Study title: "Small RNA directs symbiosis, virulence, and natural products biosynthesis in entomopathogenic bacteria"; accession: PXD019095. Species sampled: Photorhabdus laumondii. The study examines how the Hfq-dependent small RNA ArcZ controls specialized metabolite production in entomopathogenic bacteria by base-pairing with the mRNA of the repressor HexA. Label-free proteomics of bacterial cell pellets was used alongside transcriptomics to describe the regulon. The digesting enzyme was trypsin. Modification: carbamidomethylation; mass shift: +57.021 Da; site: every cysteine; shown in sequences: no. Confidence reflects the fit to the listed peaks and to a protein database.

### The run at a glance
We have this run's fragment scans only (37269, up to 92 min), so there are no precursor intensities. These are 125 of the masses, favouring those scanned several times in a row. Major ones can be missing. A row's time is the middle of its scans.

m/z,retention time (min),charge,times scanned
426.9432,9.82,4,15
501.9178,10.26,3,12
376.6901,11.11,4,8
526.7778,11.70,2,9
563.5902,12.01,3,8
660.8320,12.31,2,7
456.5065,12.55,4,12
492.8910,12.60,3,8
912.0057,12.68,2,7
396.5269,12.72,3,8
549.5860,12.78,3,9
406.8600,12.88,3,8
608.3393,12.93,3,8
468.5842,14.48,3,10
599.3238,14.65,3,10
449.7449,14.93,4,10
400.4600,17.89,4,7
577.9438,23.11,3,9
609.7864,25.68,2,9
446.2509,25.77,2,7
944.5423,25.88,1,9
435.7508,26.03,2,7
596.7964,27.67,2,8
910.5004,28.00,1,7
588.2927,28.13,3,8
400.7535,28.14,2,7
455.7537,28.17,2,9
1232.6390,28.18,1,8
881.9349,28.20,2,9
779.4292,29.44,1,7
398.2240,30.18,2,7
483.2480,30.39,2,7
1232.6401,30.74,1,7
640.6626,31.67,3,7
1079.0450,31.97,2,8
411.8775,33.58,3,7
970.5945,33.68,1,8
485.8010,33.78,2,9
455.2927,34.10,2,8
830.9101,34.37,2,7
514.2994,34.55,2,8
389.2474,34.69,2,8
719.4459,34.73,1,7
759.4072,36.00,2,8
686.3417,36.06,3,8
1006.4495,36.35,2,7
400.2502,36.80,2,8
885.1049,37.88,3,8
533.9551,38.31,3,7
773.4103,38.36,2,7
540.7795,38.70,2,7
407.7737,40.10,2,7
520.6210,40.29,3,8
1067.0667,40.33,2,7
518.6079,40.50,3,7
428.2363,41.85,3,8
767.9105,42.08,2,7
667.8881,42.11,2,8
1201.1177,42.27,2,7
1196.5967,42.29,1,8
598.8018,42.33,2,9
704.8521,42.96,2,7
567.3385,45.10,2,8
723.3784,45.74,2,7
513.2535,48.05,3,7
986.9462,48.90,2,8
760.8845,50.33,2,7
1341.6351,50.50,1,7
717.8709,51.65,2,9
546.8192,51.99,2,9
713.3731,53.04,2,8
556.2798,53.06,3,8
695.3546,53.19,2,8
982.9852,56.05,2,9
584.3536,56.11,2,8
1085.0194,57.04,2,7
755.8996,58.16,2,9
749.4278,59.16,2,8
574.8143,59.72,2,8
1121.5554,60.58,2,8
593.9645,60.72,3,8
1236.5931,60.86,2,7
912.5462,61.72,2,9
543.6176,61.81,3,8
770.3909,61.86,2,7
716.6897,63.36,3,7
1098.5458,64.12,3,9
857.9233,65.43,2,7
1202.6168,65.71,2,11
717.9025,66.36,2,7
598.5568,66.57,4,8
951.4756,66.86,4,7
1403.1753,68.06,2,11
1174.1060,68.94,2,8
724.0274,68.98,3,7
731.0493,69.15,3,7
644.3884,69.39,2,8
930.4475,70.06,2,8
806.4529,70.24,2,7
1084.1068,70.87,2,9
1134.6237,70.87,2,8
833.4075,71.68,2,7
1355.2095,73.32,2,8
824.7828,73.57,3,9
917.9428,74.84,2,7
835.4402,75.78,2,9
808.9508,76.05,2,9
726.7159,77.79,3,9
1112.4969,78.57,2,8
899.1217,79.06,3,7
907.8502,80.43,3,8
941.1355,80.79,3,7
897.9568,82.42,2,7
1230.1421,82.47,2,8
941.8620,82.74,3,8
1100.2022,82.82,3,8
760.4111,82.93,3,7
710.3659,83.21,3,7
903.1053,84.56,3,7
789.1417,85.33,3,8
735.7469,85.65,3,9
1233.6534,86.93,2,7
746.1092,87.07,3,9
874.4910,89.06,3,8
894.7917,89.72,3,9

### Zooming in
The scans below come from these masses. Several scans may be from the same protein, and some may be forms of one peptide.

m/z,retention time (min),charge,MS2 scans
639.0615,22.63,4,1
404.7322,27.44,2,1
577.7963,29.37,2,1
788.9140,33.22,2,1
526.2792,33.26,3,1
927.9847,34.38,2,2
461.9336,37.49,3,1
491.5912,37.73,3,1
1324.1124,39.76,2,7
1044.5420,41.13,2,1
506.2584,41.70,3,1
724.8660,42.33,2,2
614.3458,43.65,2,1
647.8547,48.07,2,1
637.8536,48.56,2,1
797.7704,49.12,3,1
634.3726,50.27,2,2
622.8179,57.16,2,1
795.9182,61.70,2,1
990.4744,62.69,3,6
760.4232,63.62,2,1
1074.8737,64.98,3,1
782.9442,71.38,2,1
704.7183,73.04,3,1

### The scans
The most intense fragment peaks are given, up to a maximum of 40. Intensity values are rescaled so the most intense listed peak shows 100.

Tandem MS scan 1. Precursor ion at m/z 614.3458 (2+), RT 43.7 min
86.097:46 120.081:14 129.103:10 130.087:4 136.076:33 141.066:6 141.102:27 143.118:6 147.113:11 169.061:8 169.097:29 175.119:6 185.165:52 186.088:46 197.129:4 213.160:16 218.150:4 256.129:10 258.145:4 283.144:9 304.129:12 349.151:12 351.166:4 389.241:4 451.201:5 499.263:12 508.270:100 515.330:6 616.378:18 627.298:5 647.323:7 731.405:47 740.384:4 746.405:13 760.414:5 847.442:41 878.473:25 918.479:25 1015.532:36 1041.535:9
Fragment assignments:
147.113: y1
389.241: y3
647.323: y5
760.414: y6
847.442: y7
918.479: y8
1015.532: y9
508.270: y9++
213.160: b2
129.103: y1-H2O
130.087: y1-NH3
258.145: y2-H2O
499.263: y9-H2O++
185.165: a2
141.102: internal PA-CO
169.097: internal PA
197.129: internal VP
256.129: internal PAS
627.298: internal PASLEE
86.097: immonium L/I
Assignment: LVPASLEELEK
Estimated confidence: confident, 99%
Not ruled out: none
From: Medium/long-chain acyl-CoA thioesterase YigI (GPY51_09790, A0A6L9JK40)

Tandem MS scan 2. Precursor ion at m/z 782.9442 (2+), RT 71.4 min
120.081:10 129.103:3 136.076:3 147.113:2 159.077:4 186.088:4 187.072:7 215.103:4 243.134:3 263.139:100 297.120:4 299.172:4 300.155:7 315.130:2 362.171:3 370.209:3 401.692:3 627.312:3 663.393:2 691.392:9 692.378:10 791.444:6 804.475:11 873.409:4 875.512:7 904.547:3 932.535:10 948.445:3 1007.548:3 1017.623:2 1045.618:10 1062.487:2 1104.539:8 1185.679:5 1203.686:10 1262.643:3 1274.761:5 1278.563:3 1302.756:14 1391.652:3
Fragment assignments: nothing assigned
Assignment: no reliable match

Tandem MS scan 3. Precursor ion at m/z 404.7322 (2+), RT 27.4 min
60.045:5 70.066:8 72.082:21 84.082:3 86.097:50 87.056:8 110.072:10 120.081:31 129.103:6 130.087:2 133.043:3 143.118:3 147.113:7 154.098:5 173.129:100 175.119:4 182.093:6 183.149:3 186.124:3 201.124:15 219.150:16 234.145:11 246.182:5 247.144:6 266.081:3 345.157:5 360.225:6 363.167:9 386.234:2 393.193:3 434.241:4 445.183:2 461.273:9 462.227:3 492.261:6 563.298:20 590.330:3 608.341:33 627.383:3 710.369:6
Fragment assignments:
147.113: y1
246.182: y2
360.225: y3
461.273: y4
608.341: y5
201.124: b2
129.103: y1-H2O
130.087: y1-NH3
590.330: y5-H2O
60.045: a1
173.129: a2
345.157: internal FTN-H2O
363.167: internal FTN
72.082: immonium V
84.082: immonium K-NH3
86.097: immonium L/I
87.056: immonium N
120.081: immonium F
Assignment: SLFTNVK
Estimated confidence: confident, 99%
Not ruled out: none
From: Ribosomal RNA large subunit methyltransferase E (rlmE, Q7MYY0)
Probable co-eluting peptide: VFAVMSR/2 at m/z 405.22, with y1 175.119, b2 247.144, y3 393.193, y4 492.261, y5 563.298, y6 710.369

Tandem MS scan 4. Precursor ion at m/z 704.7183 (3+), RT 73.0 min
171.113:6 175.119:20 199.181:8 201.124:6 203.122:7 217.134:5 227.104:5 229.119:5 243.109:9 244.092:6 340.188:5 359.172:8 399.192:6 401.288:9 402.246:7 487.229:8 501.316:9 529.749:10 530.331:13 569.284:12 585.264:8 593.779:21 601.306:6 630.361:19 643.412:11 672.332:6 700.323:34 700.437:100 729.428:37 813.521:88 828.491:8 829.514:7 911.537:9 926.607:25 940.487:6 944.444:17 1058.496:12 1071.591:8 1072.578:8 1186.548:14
Fragment assignments:
175.119: y1
401.288: y3
530.331: y4
643.412: y5
700.437: y6
813.521: y7
926.607: y8
569.284: b5
700.323: b6
399.192: b7++
944.444: b8
1058.496: b9
529.749: b9++
1186.548: b10
593.779: b10++
585.264: b10-NH3++
672.332: a6
171.113: internal LG
243.109: internal NQ
359.172: internal PFN
487.229: internal PFNQ
Assignment: AFVHNMPFNQLLGLELIR
Estimated confidence: confident, 99%
Not ruled out: none
From: Medium/long-chain acyl-CoA thioesterase YigI (GPY51_09790, A0A6L9JK40)

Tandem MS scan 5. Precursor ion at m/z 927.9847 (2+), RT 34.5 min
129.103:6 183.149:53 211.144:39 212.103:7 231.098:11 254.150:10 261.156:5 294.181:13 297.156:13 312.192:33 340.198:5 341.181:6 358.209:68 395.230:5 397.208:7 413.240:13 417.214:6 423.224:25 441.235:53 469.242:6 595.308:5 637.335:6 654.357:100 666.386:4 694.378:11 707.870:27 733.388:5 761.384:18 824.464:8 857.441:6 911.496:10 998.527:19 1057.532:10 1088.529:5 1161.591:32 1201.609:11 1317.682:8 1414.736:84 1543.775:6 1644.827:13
Fragment assignments:
261.156: y2
358.209: y3
654.357: y6
824.464: y8
911.496: y9
998.527: y10
1161.591: y11
1317.682: y13
1414.736: y14
707.870: y14++
1543.775: y15
1644.827: y16
211.144: b2
312.192: b3
441.235: b4
595.308: b6
694.378: b7
857.441: b8
1088.529: b11
1201.609: b12
129.103: y1-H2O
340.198: y3-H2O
341.181: y3-NH3
469.242: y4-NH3
637.335: y6-NH3
294.181: b3-H2O
423.224: b4-H2O
183.149: a2
413.240: a4
666.386: a7
212.103: internal PN
231.098: internal TE
254.150: internal PGV
297.156: internal PAQ
417.214: internal PGVY
Assignment: PITEPGVYSSGIPAQPNK
Estimated confidence: confident, 99%
Not ruled out: none
From: UDP-3-O-(3-hydroxymyristoyl)glucosamine N-acyltransferase (lpxD, Q7N8N7)

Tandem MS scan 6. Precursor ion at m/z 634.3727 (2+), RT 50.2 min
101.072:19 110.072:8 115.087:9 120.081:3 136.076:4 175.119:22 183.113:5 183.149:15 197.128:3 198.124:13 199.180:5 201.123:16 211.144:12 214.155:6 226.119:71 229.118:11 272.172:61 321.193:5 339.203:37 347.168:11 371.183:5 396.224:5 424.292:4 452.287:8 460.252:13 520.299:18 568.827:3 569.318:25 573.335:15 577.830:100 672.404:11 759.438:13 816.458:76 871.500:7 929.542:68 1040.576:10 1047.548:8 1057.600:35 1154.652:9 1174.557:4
Fragment assignments:
175.119: y1
347.168: y3
460.252: y4
573.335: y5
672.404: y6
759.438: y7
816.458: y8
929.542: y9
1057.600: y10
1154.652: y11
577.830: y11++
211.144: b2
339.203: b3
452.287: b4
1040.576: y10-NH3
520.299: y10-H2O++
568.827: y11-H2O++
569.318: y11-NH3++
321.193: b3-H2O
183.149: a2
424.292: a4
198.124: internal PQ-CO
226.119: internal PQ
396.224: internal PQLG
101.072: immonium Q
Assignment: IPQLGSVIIGDR
Estimated confidence: confident, 99%
Not ruled out: none
From: UDP-3-O-(3-hydroxymyristoyl)glucosamine N-acyltransferase (lpxD, Q7N8N7)

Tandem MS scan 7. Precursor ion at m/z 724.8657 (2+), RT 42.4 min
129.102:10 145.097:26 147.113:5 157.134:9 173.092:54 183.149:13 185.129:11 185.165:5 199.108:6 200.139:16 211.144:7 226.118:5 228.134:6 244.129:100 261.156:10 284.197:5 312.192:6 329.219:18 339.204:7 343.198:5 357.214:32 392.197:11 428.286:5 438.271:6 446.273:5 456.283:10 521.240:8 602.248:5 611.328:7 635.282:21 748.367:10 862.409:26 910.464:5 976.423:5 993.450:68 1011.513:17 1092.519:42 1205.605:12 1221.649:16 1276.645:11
Fragment assignments:
147.113: y1
261.156: y2
392.197: y3
521.240: y4
635.282: y5
748.367: y6
862.409: y7
993.450: y8
1092.519: y9
1205.605: y10
1276.645: y11
173.092: b2
244.129: b3
357.214: b4
456.283: b5
129.102: y1-H2O
976.423: y8-NH3
226.118: b3-H2O
339.204: b4-H2O
438.271: b5-H2O
145.097: a2
329.219: a4
428.286: a5
157.134: internal AL-CO
185.129: internal AL
200.139: internal NI-CO
228.134: internal NI
284.197: internal ALV
Assignment: TAALVMNINEMNK
Estimated confidence: confident, 99%
Not ruled out: none
From: UDP-3-O-(3-hydroxymyristoyl)glucosamine N-acyltransferase (lpxD, Q7N8N7)

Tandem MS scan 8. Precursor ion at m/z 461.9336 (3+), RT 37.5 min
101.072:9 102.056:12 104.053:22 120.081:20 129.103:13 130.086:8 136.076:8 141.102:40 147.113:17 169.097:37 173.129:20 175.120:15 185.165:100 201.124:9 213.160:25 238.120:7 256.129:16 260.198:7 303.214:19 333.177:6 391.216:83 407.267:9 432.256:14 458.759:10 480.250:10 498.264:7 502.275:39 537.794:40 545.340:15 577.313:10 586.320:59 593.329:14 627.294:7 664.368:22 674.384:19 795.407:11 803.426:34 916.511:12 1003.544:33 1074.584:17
Against scan 1, the neutral mass is about 156.10 Da heavier. The peaks in common include scan 1's b2. Shifted by that mass: scan 1's y1 to 303.214 (y2 here), y3 to 545.340 (y4 here), y5 to 803.426 (y6 here), y6 to 916.511 (y7 here), y7 to 1003.544 (y8 here).
Fragment assignments:
175.120: y1
303.214: y2
432.256: y3
545.340: y4
674.384: y5
803.426: y6
916.511: y7
458.759: y7++
1003.544: y8
502.275: y8++
1074.584: y9
537.794: y9++
586.320: y10++
391.216: y10+++
213.160: b2
577.313: y10-H2O++
185.165: a2
141.102: internal PA-CO
169.097: internal PA
173.129: internal SL-CO
201.124: internal SL
238.120: internal PAS-H2O
256.129: internal PAS
498.264: internal PASLE
627.294: internal PASLEE
102.056: immonium E
Assignment: LVPASLEELEKR
Estimated confidence: confident, 99%
Not ruled out: none
From: Medium/long-chain acyl-CoA thioesterase YigI (GPY51_09790, A0A6L9JK40)
Probable co-eluting peptide: GAMALFGEK/2 at m/z 462.24, with y1 147.113, y3 333.177, y4 480.250, y5 593.329, y6 664.368, y7 795.407

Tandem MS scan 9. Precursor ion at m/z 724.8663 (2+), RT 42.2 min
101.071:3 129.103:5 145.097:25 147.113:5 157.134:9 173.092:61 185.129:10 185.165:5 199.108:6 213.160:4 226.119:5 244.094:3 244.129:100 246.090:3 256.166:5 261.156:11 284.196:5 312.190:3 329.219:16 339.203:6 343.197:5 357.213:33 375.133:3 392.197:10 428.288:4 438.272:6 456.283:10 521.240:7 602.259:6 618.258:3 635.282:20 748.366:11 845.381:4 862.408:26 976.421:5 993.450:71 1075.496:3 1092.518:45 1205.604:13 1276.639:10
Same precursor as scan 7 and at about the same time. Shared peaks include that scan's y4, y5, y6, y7, y8, y9, y10 and y11.
Fragment assignments:
147.113: y1
261.156: y2
392.197: y3
521.240: y4
635.282: y5
748.366: y6
862.408: y7
993.450: y8
1092.518: y9
1205.604: y10
1276.639: y11
173.092: b2
244.129: b3
357.213: b4
456.283: b5
129.103: y1-H2O
618.258: y5-NH3
845.381: y7-NH3
976.421: y8-NH3
1075.496: y9-NH3
226.119: b3-H2O
339.203: b4-H2O
438.272: b5-H2O
145.097: a2
329.219: a4
428.288: a5
157.134: internal AL-CO
185.129: internal AL
185.165: internal LV-CO
213.160: internal LV
244.094: internal NE
246.090: internal MN
256.166: internal AAL
284.196: internal ALV
375.133: internal NEM
Assignment: TAALVMNINEMNK
Estimated confidence: confident, 99%
Not ruled out: none
From: UDP-3-O-(3-hydroxymyristoyl)glucosamine N-acyltransferase (lpxD, Q7N8N7)

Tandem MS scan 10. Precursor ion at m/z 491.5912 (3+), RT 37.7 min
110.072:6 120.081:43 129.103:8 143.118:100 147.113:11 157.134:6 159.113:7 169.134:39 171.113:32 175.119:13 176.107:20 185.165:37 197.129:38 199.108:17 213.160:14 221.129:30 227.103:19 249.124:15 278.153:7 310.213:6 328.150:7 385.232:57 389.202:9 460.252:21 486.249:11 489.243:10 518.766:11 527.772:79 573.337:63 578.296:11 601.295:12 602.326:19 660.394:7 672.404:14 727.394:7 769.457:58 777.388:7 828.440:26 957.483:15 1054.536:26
Fragment assignments:
147.113: y1
278.153: y2
486.249: y4
727.394: y6
828.440: y7
957.483: y8
1054.536: y9
527.772: y9++
578.296: y10++
171.113: b2
129.103: y1-H2O
518.766: y9-H2O++
143.118: a2
199.108: internal TP
221.129: internal FT-CO
227.103: internal PE
249.124: internal FT
328.150: internal TPE
110.072: immonium H
120.081: immonium F
Assignment: AVFTPETLQHAMK
Estimated confidence: confident, 99%
Not ruled out: none
From: Insulinase family protein (GPY51_08060, A0A6L9JL01)

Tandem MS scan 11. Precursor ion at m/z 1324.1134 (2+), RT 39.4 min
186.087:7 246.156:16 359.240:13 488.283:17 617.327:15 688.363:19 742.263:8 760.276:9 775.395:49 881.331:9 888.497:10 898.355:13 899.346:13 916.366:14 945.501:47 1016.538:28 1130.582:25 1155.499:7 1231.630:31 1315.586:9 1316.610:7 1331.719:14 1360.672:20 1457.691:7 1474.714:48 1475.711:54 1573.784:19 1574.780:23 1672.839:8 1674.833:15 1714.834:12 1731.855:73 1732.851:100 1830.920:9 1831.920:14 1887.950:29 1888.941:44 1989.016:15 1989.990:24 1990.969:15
Fragment assignments: nothing assigned
Assignment: unassigned

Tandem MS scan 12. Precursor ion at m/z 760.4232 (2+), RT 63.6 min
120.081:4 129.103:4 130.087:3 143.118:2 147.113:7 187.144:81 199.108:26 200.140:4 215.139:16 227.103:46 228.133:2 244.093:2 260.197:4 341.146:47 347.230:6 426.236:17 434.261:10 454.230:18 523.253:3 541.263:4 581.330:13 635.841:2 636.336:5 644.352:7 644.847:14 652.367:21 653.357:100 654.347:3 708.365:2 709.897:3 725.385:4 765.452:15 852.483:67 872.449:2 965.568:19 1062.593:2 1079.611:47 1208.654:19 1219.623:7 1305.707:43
Fragment assignments:
147.113: y1
260.197: y2
347.230: y3
434.261: y4
581.330: y5
652.367: y6
765.452: y7
852.483: y8
965.568: y9
1079.611: y10
1208.654: y11
1305.707: y12
653.357: y12++
709.897: y13++
215.139: b2
129.103: y1-H2O
130.087: y1-NH3
1062.593: y10-NH3
644.352: y12-H2O++
644.847: y12-NH3++
187.144: a2
199.108: internal PE-CO
200.140: internal NI-CO
227.103: internal PE
228.133: internal NI
244.093: internal EN
341.146: internal PEN
454.230: internal LPEN
541.263: internal PENIS
654.347: internal PENISL
120.081: immonium F
Assignment: TLPENISLAFSSLK
Estimated confidence: confident, 99%
Not ruled out: none
From: Insulinase family protein (GPY51_08060, A0A6L9JL01)

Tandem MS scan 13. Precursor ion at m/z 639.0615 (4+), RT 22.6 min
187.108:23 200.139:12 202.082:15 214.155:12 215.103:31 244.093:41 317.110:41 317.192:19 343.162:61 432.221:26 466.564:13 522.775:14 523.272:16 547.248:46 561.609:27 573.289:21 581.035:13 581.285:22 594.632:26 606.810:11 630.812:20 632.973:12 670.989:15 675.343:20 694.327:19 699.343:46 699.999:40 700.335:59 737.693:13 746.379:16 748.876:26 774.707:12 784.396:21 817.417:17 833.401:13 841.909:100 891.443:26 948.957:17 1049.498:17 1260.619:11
Fragment assignments: nothing assigned
Assignment: no confident match

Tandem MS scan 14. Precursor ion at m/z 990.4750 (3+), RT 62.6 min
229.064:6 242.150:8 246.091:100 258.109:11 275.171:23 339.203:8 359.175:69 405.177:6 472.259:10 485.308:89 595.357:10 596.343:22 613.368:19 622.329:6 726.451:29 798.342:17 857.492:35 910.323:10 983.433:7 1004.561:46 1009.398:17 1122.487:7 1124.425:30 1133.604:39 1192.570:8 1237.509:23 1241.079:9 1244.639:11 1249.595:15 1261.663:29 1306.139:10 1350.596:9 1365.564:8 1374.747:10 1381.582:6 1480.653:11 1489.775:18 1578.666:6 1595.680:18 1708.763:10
Fragment assignments: nothing assigned
Assignment: not identified

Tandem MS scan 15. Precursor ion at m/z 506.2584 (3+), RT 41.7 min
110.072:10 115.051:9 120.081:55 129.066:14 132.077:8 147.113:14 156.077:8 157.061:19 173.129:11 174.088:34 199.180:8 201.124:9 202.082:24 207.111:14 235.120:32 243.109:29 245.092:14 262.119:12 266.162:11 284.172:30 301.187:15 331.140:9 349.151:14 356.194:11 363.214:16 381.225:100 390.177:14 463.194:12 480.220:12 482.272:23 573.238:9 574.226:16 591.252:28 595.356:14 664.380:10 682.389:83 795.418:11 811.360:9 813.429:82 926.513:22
Fragment assignments:
147.113: y1
284.172: y2
381.225: y3
482.272: y4
595.356: y5
682.389: y6
813.429: y7
926.513: y8
202.082: b2
349.151: b3
463.194: b4
591.252: b5
266.162: y2-H2O
363.214: y3-H2O
664.380: y6-H2O
795.418: y7-H2O
331.140: b3-H2O
573.238: b5-H2O
574.226: b5-NH3
174.088: a2
173.129: internal SL-CO
201.124: internal SL
235.120: internal PH
243.109: internal NQ
262.119: internal FN
356.194: internal NQI
390.177: internal FNQ
110.072: immonium H
120.081: immonium F
Assignment: NSFNQIMSLTPHK
Estimated confidence: confident, 99%
Not ruled out: none
From: Insulinase family protein (GPY51_08060, A0A6L9JL01)

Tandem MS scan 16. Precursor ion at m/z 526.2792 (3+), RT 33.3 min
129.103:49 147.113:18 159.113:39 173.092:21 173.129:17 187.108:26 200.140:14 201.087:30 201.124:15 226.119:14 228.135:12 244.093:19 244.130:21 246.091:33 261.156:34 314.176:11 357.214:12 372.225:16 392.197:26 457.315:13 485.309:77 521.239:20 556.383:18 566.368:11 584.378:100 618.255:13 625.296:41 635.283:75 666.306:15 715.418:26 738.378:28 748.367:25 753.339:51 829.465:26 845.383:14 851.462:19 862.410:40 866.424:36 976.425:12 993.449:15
Against scan 9, this peptide measures about 128.10 Da heavier. The peaks in common include that scan's y1, y2, y3, y4, y5, y6, y7 and y8. Shifted by that mass: scan 9's b3 to 372.225 (b4 here), b4 to 485.309 (b5 here), b5 to 584.378 (b6 here).
Fragment assignments:
147.113: y1
261.156: y2
392.197: y3
521.239: y4
635.283: y5
748.367: y6
862.410: y7
993.449: y8
372.225: b4
485.309: b5
584.378: b6
715.418: b7
829.465: b8
129.103: y1-H2O
244.130: y2-NH3
618.255: y5-NH3
845.383: y7-NH3
976.425: y8-NH3
566.368: b6-H2O
457.315: a5
556.383: a6
173.092: internal TA
200.140: internal NI-CO
228.135: internal NI
244.093: internal NE
246.091: internal MN
357.214: internal TAAL
Assignment: KTAALVMNINEMNK
Estimated confidence: confident, 99%
Not ruled out: none
From: UDP-3-O-(3-hydroxymyristoyl)glucosamine N-acyltransferase (lpxD, Q7N8N7)
Probable co-eluting peptide: AEIISSFER/2 at m/z 526.28, with b2 201.087, b3 314.176, y5 625.296, y6 738.378, y7 851.462

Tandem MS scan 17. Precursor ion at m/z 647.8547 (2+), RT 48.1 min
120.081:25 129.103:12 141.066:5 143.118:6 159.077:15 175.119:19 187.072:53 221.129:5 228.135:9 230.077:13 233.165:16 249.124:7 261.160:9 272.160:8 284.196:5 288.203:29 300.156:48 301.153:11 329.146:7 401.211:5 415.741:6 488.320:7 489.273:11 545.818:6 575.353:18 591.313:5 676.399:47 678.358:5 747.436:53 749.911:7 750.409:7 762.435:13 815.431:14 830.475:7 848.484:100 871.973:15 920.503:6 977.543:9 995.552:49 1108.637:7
Fragment assignments:
175.119: y1
288.203: y2
488.320: y4
575.353: y5
676.399: y6
747.436: y7
848.484: y8
995.552: y9
1108.637: y10
187.072: b2
300.156: b3
830.475: y8-H2O
415.741: y8-H2O++
977.543: y9-H2O
489.273: y9-H2O++
545.818: y10-H2O++
159.077: a2
272.160: a3
221.129: internal FT-CO
233.165: internal LF-CO
249.124: internal FT
261.160: internal LF
120.081: immonium F
Assignment: GELFTATSSIIR
Estimated confidence: confident, 99%
Not ruled out: none
From: Medium/long-chain acyl-CoA thioesterase YigI (GPY51_09790, A0A6L9JK40)

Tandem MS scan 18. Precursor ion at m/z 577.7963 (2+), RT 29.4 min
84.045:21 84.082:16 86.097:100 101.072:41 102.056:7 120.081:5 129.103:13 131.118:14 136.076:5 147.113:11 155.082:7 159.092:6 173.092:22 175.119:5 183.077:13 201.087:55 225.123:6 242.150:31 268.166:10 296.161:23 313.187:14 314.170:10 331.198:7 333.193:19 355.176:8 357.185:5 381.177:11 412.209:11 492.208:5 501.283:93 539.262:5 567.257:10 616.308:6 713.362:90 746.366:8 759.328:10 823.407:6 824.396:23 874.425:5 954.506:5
Fragment assignments:
147.113: y1
333.193: y2
501.283: y4
616.308: y5
713.362: y6
357.185: y6++
954.506: y8
201.087: b2
314.170: b3
129.103: y1-H2O
823.407: y7-H2O
824.396: y7-NH3
412.209: y7-H2O++
183.077: b2-H2O
296.161: b3-H2O
102.056: a1
173.092: a2
242.150: internal LQ
313.187: internal ALQ
355.176: internal PAW
381.177: internal PDPA
567.257: internal PDPAW
84.045: immonium E-H2O
84.082: immonium K-NH3
86.097: immonium L/I
101.072: immonium Q
159.092: immonium W
Assignment: EALQPDPAWK
Estimated confidence: confident, 99%
Not ruled out: none
From: Insulinase family protein (GPY51_08060, A0A6L9JL01)

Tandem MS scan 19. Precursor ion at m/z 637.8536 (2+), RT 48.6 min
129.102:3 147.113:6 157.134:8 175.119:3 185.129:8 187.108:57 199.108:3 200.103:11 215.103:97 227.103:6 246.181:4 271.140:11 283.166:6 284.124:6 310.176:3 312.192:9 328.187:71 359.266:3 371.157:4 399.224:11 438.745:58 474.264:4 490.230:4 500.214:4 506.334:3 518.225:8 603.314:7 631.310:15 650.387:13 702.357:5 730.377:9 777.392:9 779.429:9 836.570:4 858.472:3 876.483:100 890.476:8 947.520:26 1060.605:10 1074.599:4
Fragment assignments:
147.113: y1
246.181: y2
359.266: y3
506.334: y4
650.387: y6
779.429: y7
876.483: y8
438.745: y8++
947.520: y9
474.264: y9++
1060.605: y10
215.103: b2
328.187: b3
399.224: b4
129.102: y1-H2O
858.472: y8-H2O
310.176: b3-H2O
187.108: a2
157.134: internal LA-CO
185.129: internal LA
199.108: internal PE-CO
227.103: internal PE
284.124: internal PEG
371.157: internal PEGS
518.225: internal PEGSF
631.310: internal PEGSFI
Assignment: DVLAPEGSFIVK
Estimated confidence: confident, 99%
Not ruled out: none
From: Ribosomal RNA large subunit methyltransferase E (rlmE, Q7MYY0)

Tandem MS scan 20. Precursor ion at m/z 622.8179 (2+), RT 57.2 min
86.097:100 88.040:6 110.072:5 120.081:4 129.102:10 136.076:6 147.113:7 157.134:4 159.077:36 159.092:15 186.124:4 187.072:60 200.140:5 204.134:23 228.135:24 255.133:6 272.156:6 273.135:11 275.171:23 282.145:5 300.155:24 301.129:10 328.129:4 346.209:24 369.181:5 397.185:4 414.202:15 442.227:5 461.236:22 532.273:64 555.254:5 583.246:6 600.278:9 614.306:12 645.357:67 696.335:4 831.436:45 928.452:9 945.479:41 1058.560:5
Fragment assignments:
147.113: y1
204.134: y2
275.171: y3
346.209: y4
461.236: y5
532.273: y6
645.357: y7
831.436: y8
945.479: y9
1058.560: y10
187.072: b2
300.155: b3
414.202: b4
600.278: b5
129.102: y1-H2O
186.124: y2-H2O
928.452: y9-NH3
282.145: b3-H2O
583.246: b5-NH3
696.335: b6-NH3
88.040: a1
159.077: a2
614.306: parent-NH3++
200.140: internal LN-CO
228.135: internal LN
273.135: internal NW-CO
301.129: internal NW
86.097: immonium L/I
159.092: immonium W
Assignment: DALNWLADAAGK
Estimated confidence: confident, 99%
Not ruled out: none
From: Insulinase family protein (GPY51_08060, A0A6L9JL01)

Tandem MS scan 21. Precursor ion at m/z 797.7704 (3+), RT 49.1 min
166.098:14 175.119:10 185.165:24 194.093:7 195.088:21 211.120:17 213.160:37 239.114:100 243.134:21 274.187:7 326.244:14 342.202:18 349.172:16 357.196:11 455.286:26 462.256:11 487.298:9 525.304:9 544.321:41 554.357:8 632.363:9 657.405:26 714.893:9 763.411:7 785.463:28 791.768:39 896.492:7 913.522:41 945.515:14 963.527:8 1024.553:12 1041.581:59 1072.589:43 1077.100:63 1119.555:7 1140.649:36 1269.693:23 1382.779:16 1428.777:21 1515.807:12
Fragment assignments:
349.172: y3
462.256: y4
632.363: y6
1072.589: y10
1428.777: y13
714.893: y13++
1515.807: y14
1077.100: y21++
239.114: b2
763.411: b8
963.527: b10
945.515: b10-H2O
211.120: a2
791.768: parent-H2O+++
357.196: internal PMK
525.304: internal PATIAA
Assignment: HTPATIAALSPMKPETIGIISDK
Estimated confidence: fairly confident, 90%
Not ruled out: none
From: Insulinase family protein (GPY51_08060, A0A6L9JL01)
Probable co-eluting peptide: LVLEVQQQLGGGVVR/2 at m/z 797.97, with y1 175.119, b2 213.160, y2 274.187, b3 326.244, b4 455.286, y5 487.298, y6 544.321, b5 554.357, y7 657.405, y8 785.463, y9 913.522, y10 1041.581, y11 1140.649, y12 1269.693, y13 1382.779

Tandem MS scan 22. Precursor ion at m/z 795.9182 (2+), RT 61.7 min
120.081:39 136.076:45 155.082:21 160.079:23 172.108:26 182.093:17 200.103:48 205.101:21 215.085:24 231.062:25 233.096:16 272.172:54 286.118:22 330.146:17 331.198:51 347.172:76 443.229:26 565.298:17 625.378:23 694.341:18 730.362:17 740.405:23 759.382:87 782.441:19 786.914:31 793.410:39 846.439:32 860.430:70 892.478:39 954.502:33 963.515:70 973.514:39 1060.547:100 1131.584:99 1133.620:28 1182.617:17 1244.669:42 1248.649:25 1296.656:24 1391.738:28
Fragment assignments:
759.382: y6
860.430: y7
973.514: y8
1060.547: y9
1131.584: y10
1244.669: y11
1391.738: y12
200.103: b2
347.172: b3
182.093: b2-H2O
330.146: b3-NH3
443.229: b4-NH3
172.108: a2
786.914: parent-H2O++
120.081: immonium F
Assignment: QAFLASLTPEMLNR
Estimated confidence: confident, 99%
Not ruled out: none
From: Insulinase family protein (GPY51_08060, A0A6L9JL01)

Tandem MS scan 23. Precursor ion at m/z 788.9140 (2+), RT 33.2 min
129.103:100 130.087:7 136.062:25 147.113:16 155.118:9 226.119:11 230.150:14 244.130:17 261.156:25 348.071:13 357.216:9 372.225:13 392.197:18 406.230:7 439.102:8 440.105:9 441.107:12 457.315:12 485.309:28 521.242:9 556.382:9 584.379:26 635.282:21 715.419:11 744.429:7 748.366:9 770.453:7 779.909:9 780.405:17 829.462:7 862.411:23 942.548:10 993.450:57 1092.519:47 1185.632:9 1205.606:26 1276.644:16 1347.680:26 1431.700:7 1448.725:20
Same neutral mass as scan 16, in a different charge state and at about the same time. Recurring here: scan 16's y1, y2, y3, y4, y5, y6, y7 and y8.
Fragment assignments:
147.113: y1
261.156: y2
392.197: y3
521.242: y4
635.282: y5
748.366: y6
862.411: y7
993.450: y8
1092.519: y9
1205.606: y10
1276.644: y11
1347.680: y12
1448.725: y13
230.150: b2
372.225: b4
485.309: b5
584.379: b6
715.419: b7
829.462: b8
942.548: b9
1185.632: b11
129.103: y1-H2O
130.087: y1-NH3
244.130: y2-NH3
1431.700: y13-NH3
406.230: b8-H2O++
457.315: a5
556.382: a6
779.909: parent-H2O++
780.405: parent-NH3++
357.216: internal TAAL
Assignment: KTAALVMNINEMNK
Estimated confidence: confident, 99%
Not ruled out: none
From: UDP-3-O-(3-hydroxymyristoyl)glucosamine N-acyltransferase (lpxD, Q7N8N7)

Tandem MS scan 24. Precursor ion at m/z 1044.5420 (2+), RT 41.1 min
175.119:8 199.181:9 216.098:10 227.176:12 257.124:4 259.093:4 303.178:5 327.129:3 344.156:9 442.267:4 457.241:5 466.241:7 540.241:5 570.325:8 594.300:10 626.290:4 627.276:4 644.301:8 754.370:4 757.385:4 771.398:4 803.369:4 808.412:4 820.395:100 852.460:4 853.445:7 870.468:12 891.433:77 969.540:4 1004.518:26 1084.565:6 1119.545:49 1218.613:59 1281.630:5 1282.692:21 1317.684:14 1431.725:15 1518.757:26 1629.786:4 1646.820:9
Fragment assignments:
175.119: y1
303.178: y2
466.241: y3
594.300: y4
820.395: y6
891.433: y7
1004.518: y8
1119.545: y9
1218.613: y10
1317.684: y11
1431.725: y12
1518.757: y13
1646.820: y14
227.176: b2
442.267: b4
570.325: b5
771.398: b7
870.468: b8
969.540: b9
1084.565: b10
803.369: y6-NH3
1629.786: y14-NH3
754.370: b7-NH3
852.460: b8-H2O
853.445: b8-NH3
199.181: a2
216.098: internal SQ
257.124: internal QQ
344.156: internal SQQ
457.241: internal LSQQ
Assignment: LLSQQSNVVDIAPEQYQR
Estimated confidence: confident, 99%
Not ruled out: none
From: Insulinase family protein (GPY51_08060, A0A6L9JL01)

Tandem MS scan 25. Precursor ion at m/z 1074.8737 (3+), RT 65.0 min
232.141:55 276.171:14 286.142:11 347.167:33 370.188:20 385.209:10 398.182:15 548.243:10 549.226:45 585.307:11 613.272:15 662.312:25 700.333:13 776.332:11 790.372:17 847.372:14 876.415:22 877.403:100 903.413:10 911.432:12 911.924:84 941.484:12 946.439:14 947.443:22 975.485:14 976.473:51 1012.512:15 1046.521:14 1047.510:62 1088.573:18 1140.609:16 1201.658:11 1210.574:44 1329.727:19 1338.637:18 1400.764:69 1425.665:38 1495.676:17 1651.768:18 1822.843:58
Fragment assignments:
232.141: y2
347.167: y3
549.226: y5
662.312: y6
790.372: y7
877.403: y8
976.473: y9
1047.510: y10
1210.574: y11
1338.637: y12
1425.665: y13
1822.843: y17
911.924: y17++
947.443: y18++
1201.658: b11
1329.727: b13
1400.764: b14
903.413: y17-NH3++
276.171: internal FK
286.142: internal DLG
385.209: internal VDLG
398.182: internal PGGW
585.307: internal PGMTVV
613.272: internal PGGWSQ
Assignment: IFKPGMTVVDLGAAPGGWSQYAVSQISDN[Deamidated]GR
Estimated confidence: confident, 99%
Not ruled out: none
From: Ribosomal RNA large subunit methyltransferase E (rlmE, Q7MYY0)

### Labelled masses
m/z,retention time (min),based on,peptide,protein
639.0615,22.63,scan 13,unlabelled,-
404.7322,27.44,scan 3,SLFTNVK,rlmE
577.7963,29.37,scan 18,EALQPDPAWK,Insulinase family protein (A0A6L9JL01)
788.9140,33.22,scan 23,KTAALVMNINEMNK,lpxD
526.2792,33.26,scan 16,KTAALVMNINEMNK,lpxD
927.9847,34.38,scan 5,PITEPGVYSSGIPAQPNK,lpxD
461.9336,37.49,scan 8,LVPASLEELEKR,Medium/long-chain acyl-CoA thioesterase YigI (A0A6L9JK40)
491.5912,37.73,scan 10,AVFTPETLQHAMK,Insulinase family protein (A0A6L9JL01)
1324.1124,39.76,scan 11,unlabelled,-
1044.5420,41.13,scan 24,LLSQQSNVVDIAPEQYQR,Insulinase family protein (A0A6L9JL01)
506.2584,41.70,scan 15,NSFNQIMSLTPHK,Insulinase family protein (A0A6L9JL01)
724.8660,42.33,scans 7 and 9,TAALVMNINEMNK,lpxD
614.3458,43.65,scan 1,LVPASLEELEK,Medium/long-chain acyl-CoA thioesterase YigI (A0A6L9JK40)
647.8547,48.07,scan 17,GELFTATSSIIR,Medium/long-chain acyl-CoA thioesterase YigI (A0A6L9JK40)
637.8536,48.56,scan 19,DVLAPEGSFIVK,rlmE
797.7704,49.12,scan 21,HTPATIAALSPMKPETIGIISDK,Insulinase family protein (A0A6L9JL01)
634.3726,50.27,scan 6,IPQLGSVIIGDR,lpxD
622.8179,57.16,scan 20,DALNWLADAAGK,Insulinase family protein (A0A6L9JL01)
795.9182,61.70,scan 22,QAFLASLTPEMLNR,Insulinase family protein (A0A6L9JL01)
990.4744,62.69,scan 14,unlabelled,-
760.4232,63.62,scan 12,TLPENISLAFSSLK,Insulinase family protein (A0A6L9JL01)
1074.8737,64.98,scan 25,IFKPGMTVVDLGAAPGGWSQYAVSQISDN[Deamidated]GR,rlmE
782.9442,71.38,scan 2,unlabelled,-
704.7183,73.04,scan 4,AFVHNMPFNQLLGLELIR,Medium/long-chain acyl-CoA thioesterase YigI (A0A6L9JK40)

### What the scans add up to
- Scans 1, 4, 8 and 17: 4 peptides of Medium/long-chain acyl-CoA thioesterase YigI (GPY51_09790, A0A6L9JK40). These scans cover residues 18-35, 85-96 and 115-126 of its 156 residues.
- Scans 3, 19 and 25: 3 peptides of Ribosomal RNA large subunit methyltransferase E (rlmE, Q7MYY0). These scans cover residues 48-78, 153-164 and 180-186 of its 209 residues.
- Scans 5, 6, 7, 9, 16 and 23: 4 peptides of UDP-3-O-(3-hydroxymyristoyl)glucosamine N-acyltransferase (lpxD, Q7N8N7). These scans cover residues 195-206, 294-311 and 315-328 of its 342 residues.
- Scans 10, 12, 15, 18, 20, 21, 22 and 24: 8 peptides of Insulinase family protein (GPY51_08060, A0A6L9JL01). These scans cover residues 24-33, 136-160, 230-243, 247-269, 402-419, 422-435 and 465-477 of its 496 residues.